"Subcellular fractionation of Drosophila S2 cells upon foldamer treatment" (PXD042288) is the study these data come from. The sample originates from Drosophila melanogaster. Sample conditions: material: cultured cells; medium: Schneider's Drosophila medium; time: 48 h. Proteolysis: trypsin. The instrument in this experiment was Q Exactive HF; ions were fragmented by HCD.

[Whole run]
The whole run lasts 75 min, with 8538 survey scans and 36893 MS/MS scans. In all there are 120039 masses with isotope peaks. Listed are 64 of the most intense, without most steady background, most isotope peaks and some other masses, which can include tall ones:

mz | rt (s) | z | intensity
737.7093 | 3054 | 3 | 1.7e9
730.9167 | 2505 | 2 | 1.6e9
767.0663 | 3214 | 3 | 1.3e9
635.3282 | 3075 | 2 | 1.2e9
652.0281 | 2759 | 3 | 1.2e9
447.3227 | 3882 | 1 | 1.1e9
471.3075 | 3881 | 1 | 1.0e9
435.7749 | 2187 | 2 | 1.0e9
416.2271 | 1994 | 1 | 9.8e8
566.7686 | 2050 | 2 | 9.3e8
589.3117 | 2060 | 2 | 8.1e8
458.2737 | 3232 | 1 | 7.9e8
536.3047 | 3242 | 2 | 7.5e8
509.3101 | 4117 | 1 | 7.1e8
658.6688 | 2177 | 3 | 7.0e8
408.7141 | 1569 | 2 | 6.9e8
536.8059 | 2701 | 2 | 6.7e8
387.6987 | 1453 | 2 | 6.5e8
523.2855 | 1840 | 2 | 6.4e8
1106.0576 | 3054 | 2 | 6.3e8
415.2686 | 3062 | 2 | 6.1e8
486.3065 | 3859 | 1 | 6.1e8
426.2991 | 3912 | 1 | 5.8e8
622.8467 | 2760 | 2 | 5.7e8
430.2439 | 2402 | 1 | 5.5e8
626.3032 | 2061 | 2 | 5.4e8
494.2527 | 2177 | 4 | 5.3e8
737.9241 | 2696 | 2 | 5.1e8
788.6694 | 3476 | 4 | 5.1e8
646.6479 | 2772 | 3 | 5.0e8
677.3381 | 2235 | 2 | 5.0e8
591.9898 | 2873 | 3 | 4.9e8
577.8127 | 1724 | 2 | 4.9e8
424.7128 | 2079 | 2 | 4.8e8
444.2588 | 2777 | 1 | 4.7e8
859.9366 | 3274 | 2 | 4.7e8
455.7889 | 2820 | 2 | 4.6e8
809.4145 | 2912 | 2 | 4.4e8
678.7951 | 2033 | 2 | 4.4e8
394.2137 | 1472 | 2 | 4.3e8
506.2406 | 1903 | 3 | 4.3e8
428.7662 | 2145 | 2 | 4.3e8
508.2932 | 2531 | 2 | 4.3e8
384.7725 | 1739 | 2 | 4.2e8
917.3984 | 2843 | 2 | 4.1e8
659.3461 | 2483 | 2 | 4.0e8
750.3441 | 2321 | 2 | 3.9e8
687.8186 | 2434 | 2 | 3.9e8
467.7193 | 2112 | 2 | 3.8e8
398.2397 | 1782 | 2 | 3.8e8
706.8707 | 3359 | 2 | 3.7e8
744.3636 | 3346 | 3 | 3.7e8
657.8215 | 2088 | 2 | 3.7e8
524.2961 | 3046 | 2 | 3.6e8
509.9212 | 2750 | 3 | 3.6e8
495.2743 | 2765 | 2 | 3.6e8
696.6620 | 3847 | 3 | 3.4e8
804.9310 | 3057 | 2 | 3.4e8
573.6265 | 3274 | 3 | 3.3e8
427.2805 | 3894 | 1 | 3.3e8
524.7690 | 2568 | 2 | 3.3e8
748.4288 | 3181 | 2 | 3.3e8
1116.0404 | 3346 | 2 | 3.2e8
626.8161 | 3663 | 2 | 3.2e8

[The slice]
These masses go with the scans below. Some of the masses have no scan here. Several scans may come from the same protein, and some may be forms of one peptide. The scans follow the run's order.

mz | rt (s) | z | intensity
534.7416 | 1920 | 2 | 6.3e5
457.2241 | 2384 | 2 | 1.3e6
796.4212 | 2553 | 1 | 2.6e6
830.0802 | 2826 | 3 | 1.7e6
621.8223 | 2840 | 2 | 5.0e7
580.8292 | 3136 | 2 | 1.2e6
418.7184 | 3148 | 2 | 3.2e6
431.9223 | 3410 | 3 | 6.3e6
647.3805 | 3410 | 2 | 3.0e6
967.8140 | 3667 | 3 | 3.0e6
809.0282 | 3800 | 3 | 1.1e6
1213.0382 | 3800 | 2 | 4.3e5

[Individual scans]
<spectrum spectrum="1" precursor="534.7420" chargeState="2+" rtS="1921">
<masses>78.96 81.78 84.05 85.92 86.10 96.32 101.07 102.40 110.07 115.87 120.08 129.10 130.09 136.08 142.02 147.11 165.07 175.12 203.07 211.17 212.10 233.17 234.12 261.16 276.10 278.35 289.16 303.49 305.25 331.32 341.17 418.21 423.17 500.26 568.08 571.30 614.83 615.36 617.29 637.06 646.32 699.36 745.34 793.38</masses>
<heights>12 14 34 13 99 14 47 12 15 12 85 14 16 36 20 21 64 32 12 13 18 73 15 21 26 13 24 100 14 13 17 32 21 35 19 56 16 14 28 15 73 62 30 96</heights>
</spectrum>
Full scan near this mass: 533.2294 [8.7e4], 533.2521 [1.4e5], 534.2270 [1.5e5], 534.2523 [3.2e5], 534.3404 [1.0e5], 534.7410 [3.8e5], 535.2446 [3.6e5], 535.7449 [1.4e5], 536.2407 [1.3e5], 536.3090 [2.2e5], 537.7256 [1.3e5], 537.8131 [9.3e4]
Assignments:
* 175.12 = y1
* 289.16 = y2
* 418.21 = y3
* 646.32 = y5
* 793.38 = y6
* 276.10 = b2
* 423.17 = b3
* 212.10 = b2-CH4SO
* 84.05 = imm(E-H2O)
* 86.10 = imm(L/I)
* 101.07 = imm(Q)
* 120.08 = imm(F)
Match: M(ox)QFLDENR (almost certain, 99%)
Source protein: Arfaptin (Arfip, Q9VGQ8)

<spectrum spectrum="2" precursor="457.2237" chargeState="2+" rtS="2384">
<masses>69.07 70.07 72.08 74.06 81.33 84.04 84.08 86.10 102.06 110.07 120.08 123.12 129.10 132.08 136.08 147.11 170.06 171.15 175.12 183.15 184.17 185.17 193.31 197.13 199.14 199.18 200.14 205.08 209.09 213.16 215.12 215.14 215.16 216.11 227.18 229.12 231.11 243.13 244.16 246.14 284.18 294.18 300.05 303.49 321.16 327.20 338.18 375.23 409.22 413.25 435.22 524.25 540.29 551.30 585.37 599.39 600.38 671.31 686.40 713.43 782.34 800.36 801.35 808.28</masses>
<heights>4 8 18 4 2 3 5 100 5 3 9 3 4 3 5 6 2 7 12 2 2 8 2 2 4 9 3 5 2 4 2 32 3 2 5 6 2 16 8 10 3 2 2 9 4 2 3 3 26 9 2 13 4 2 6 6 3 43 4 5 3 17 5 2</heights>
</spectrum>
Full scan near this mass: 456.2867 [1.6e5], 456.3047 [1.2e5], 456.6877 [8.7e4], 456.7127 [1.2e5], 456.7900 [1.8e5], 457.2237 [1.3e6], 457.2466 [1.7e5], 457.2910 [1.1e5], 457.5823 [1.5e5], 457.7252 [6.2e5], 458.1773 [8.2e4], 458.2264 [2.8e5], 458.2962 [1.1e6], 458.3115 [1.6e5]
Assignments:
* 175.12 = y1
* 338.18 = y2
* 409.22 = y3
* 524.25 = y4
* 671.31 = y5
* 800.36 = y6
* 243.13 = b2
* 321.16 = y2-NH3
* 782.34 = y6-H2O
* 215.14 = a2
* 84.04 = imm(E-H2O)
* 86.10 = imm(L/I)
* 102.06 = imm(E)
* 120.08 = imm(F)
* 136.08 = imm(Y)
Match: IEFDAYR (almost certain, 99%)
Source protein: Arfaptin (Arfip, Q9VGQ8)

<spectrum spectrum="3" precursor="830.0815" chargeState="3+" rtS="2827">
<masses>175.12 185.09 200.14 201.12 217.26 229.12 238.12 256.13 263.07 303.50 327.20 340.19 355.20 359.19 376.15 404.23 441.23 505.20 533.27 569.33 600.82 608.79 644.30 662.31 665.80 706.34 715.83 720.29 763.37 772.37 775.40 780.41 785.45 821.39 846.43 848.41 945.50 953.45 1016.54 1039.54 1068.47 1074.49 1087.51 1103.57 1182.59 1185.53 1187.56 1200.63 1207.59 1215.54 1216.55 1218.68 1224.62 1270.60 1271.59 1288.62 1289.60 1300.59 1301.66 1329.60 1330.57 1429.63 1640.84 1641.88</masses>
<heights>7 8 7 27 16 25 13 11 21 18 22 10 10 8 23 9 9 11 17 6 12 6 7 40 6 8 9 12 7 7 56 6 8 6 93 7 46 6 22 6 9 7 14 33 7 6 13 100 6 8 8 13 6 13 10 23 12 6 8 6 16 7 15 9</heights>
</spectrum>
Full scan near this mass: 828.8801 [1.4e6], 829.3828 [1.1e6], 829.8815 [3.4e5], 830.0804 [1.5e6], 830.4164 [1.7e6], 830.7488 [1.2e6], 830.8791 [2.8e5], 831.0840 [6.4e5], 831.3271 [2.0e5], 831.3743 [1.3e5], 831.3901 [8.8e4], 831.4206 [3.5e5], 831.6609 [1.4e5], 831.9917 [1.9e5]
Assignments:
* 175.12 = y1
* 404.23 = y3
* 533.27 = y4
* 662.31 = y5
* 775.40 = y6
* 846.43 = y7
* 945.50 = y8
* 1016.54 = y9
* 1103.57 = y10
* 1200.63 = y11
* 600.82 = y11^2+
* 1301.66 = y12
* 1640.84 = y15
* 263.07 = b2
* 376.15 = b3
* 505.20 = b4
* 720.29 = b6
* 1187.56 = b10
* 772.37 = b14^2+
* 644.30 = y5-H2O
* 1224.62 = b11-CH4SO
* 1270.60 = b11-H2O
* 1271.59 = b11-NH3
* 763.37 = b14-H2O^2+
* 185.09 = int. PS
* 201.12 = int. DL-CO
* 229.12 = int. DL
* 238.12 = int. PSA-H2O
* 256.13 = int. PSA
* 327.20 = int. TKP
* 340.19 = int. PEL
* 355.20 = int. KPE
* 441.23 = int. PELT
Match: M(ox)DLENTKPELTPSAVALEETQR (almost certain, 99%)
Source protein: Arfaptin (Arfip, Q9VGQ8)

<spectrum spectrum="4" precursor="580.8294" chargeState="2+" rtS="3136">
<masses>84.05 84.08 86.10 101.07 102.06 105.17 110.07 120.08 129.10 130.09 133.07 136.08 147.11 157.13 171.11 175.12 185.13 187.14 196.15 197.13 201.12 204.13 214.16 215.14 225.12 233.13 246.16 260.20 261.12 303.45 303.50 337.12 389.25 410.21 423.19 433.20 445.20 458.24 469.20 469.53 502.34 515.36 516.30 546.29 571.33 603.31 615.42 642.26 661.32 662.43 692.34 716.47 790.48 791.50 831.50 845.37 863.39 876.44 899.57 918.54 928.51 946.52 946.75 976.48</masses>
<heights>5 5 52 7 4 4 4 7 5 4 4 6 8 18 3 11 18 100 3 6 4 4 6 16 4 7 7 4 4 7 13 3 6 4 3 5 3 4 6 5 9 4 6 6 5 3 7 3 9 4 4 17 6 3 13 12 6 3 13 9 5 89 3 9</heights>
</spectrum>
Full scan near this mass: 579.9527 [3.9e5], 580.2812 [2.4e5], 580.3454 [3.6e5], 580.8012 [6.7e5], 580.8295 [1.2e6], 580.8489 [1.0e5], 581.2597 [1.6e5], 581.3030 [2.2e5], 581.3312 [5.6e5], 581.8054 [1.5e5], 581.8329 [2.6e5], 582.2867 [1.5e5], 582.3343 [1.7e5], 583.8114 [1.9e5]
Assignments:
* 175.12 = y1
* 389.25 = y3
* 502.34 = y4
* 615.42 = y5
* 716.47 = y6
* 831.50 = y7
* 946.52 = y8
* 215.14 = b2
* 445.20 = b4
* 928.51 = y8-H2O
* 197.13 = b2-H2O
* 187.14 = a2
* 86.10 = imm(L/I)
Match: TIDDTLLTIR (almost certain, 99%)
Source protein: Arfaptin (Arfip, Q9VGQ8)

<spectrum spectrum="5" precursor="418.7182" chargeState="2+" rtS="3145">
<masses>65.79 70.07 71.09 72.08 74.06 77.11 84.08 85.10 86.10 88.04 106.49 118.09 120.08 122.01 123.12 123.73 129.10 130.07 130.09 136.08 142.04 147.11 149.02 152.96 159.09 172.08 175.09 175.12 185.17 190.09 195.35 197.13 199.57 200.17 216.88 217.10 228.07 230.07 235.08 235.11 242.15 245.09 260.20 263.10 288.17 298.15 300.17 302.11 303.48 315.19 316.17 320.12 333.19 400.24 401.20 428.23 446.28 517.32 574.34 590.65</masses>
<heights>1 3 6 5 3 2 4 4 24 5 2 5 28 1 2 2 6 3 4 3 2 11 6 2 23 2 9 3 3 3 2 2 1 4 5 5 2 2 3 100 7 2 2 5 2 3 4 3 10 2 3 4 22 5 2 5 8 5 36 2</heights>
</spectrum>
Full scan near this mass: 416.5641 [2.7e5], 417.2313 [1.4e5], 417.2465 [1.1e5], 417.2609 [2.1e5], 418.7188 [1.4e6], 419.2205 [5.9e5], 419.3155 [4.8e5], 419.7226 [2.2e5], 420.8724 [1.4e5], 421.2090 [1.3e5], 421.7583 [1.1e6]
Assignments:
* 147.11 = y1
* 333.19 = y2
* 446.28 = y3
* 517.32 = y4
* 574.34 = y5
* 263.10 = b2
* 320.12 = b3
* 129.10 = y1-H2O
* 130.09 = y1-NH3
* 316.17 = y2-NH3
* 245.09 = b2-H2O
* 302.11 = b3-H2O
* 88.04 = a1
* 235.11 = a2
* 242.15 = int. GAL
* 300.17 = int. LW
* 428.23 = int. GALW
* 84.08 = imm(K-NH3)
* 86.10 = imm(L/I)
* 120.08 = imm(F)
* 159.09 = imm(W)
Match: DFGALWK (almost certain, 99%)
Source protein: RE34768p (Alg-2, Q8SYT2)

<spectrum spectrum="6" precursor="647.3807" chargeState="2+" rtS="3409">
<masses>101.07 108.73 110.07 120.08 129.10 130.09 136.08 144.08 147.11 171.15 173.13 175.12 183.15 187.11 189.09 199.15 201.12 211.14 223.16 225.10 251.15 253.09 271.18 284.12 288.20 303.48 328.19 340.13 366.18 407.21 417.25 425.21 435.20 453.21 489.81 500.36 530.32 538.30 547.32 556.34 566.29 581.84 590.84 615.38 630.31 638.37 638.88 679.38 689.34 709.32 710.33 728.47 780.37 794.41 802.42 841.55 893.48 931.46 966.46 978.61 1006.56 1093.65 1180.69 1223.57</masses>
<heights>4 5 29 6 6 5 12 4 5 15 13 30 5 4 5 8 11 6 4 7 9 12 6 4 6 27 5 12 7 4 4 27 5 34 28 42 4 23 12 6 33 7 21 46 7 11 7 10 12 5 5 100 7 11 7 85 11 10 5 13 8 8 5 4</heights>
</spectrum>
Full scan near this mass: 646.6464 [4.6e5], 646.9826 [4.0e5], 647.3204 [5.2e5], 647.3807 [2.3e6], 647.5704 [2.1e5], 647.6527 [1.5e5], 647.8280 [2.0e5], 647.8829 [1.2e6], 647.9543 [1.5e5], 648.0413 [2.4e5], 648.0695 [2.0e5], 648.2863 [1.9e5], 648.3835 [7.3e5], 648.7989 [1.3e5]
Assignments:
* 175.12 = y1
* 288.20 = y2
* 500.36 = y4
* 615.38 = y5
* 728.47 = y6
* 841.55 = y7
* 978.61 = y8
* 489.81 = y8^2+
* 1093.65 = y9
* 547.32 = y9^2+
* 590.84 = y10^2+
* 201.12 = b2
* 453.21 = b4
* 566.29 = b5
* 679.38 = b6
* 794.41 = b7
* 893.48 = b8
* 1006.56 = b9
* 271.18 = y2-NH3
* 581.84 = y10-H2O^2+
* 435.20 = b4-H2O
* 173.13 = a2
* 425.21 = a4
* 638.37 = parent-H2O^2+
* 223.16 = int. HL-CO
* 225.10 = int. DH-CO
* 251.15 = int. HL
* 253.09 = int. DH
* 328.19 = int. IDV
* 340.13 = int. SDH
* 366.18 = int. DHL
* 110.07 = imm(H)
Match: LSDHLIDVLLR (almost certain, 99%)
Source protein: RE34768p (Alg-2, Q8SYT2)

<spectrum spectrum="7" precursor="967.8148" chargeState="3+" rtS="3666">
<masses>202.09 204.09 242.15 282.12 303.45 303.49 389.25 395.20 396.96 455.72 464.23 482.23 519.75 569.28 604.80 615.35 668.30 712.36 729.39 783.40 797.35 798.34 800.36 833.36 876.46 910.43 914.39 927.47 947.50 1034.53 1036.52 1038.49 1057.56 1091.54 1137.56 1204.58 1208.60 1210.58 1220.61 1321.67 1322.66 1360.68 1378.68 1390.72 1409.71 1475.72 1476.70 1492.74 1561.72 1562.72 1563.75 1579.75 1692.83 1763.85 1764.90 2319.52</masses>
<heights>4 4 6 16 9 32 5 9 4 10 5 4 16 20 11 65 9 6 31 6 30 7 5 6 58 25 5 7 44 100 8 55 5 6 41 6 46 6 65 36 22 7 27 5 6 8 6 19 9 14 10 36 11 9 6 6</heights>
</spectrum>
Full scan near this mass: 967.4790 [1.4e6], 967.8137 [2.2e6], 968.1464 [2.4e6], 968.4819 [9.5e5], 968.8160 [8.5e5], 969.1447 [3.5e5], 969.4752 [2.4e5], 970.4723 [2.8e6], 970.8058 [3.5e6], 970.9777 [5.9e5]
Assignments:
* 389.25 = y3
* 615.35 = y5
* 729.39 = y6
* 876.46 = y7
* 947.50 = y8
* 1034.53 = y9
* 1220.61 = y10
* 1378.68 = y12
* 1492.74 = y13
* 1692.83 = y15
* 1763.85 = y16
* 282.12 = b3
* 395.20 = b4
* 668.30 = b7
* 797.35 = b8
* 910.43 = b9
* 455.72 = b9^2+
* 1038.49 = b10
* 519.75 = b10^2+
* 1137.56 = b11
* 569.28 = b11^2+
* 1208.60 = b12
* 604.80 = b12^2+
* 1321.67 = b13
* 1579.75 = b16
* 712.36 = y6-NH3
* 1360.68 = y12-H2O
* 1475.72 = y13-NH3
* 1561.72 = y14-H2O
* 464.23 = b5-H2O
* 1390.72 = b14-H2O
* 1562.72 = b16-NH3
* 242.15 = int. LQ
Match: SGHISADELQVALSNGTWSAFNPETIR picked at isotope +1 (almost certain, 99%)
Source protein: RE34768p (Alg-2, Q8SYT2)

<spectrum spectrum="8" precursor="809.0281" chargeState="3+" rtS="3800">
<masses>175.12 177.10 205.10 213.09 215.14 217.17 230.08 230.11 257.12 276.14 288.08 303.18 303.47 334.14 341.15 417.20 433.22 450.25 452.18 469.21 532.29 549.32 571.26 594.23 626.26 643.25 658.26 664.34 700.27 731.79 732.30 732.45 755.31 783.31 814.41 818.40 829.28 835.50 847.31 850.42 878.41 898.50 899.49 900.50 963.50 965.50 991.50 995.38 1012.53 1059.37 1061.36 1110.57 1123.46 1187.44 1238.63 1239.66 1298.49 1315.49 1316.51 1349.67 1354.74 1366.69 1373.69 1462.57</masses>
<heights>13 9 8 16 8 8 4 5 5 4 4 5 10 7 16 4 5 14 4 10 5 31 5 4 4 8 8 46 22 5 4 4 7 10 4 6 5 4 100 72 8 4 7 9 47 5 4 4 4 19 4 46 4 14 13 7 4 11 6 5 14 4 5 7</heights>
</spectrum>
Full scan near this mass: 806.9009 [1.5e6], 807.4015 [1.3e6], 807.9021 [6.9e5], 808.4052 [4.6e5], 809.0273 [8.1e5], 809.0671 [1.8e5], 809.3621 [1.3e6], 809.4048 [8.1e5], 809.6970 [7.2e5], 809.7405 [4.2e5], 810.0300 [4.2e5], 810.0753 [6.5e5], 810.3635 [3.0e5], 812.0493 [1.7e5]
Assignments:
* 175.12 = y1
* 303.18 = y2
* 450.25 = y3
* 549.32 = y4
* 664.34 = y5
* 850.42 = y6
* 963.50 = y7
* 1110.57 = y8
* 1238.63 = y9
* 1366.69 = y10
* 643.25 = b5
* 700.27 = b6
* 847.31 = b7
* 1059.37 = b9
* 1187.44 = b10
* 594.23 = b10^2+
* 1315.49 = b11
* 658.26 = b11^2+
* 1462.57 = b12
* 731.79 = b12^2+
* 433.22 = y3-NH3
* 532.29 = y4-NH3
* 417.20 = y6-NH3^2+
* 1349.67 = y10-NH3
* 783.31 = b7-CH4SO
* 995.38 = b9-CH4SO
* 1298.49 = b11-NH3
* 213.09 = int. PD
* 257.12 = int. QQ
* 276.14 = int. QF
* 341.15 = int. PDQ
* 469.21 = int. PDQQ
Match: (ac)-AYNHDGM(ox)PDQQFLWDVFQR (almost certain, 99%)
Source protein: RE34768p (Alg-2, Q8SYT2)

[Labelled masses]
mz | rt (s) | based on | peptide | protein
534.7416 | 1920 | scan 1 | M(ox)QFLDENR | Arfip
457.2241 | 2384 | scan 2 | IEFDAYR | Arfip
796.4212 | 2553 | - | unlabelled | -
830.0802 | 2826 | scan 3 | M(ox)DLENTKPELTPSAVALEETQR | Arfip
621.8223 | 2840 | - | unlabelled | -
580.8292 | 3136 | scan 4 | TIDDTLLTIR | Arfip
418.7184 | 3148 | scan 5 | DFGALWK | Alg-2
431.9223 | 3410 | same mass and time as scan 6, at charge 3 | LSDHLIDVLLR | Alg-2
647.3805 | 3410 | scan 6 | LSDHLIDVLLR | Alg-2
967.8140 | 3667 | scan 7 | SGHISADELQVALSNGTWSAFNPETIR picked at isotope +1 | Alg-2
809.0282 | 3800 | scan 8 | (ac)-AYNHDGM(ox)PDQQFLWDVFQR | Alg-2
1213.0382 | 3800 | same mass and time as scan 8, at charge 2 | (ac)-AYNHDGM(ox)PDQQFLWDVFQR | Alg-2

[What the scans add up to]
- Scans 1, 2, 3 and 4: 4 peptides of Arfaptin (Arfip, Q9VGQ8). These scans cover residues 234-243, 250-278 and 298-305 of its 355 residues.
- Scans 5, 6, 7 and 8: 4 peptides of RE34768p (Alg-2, Q8SYT2). These scans cover residues 2-20, 26-52, 70-76 and 112-122 of its 219 residues.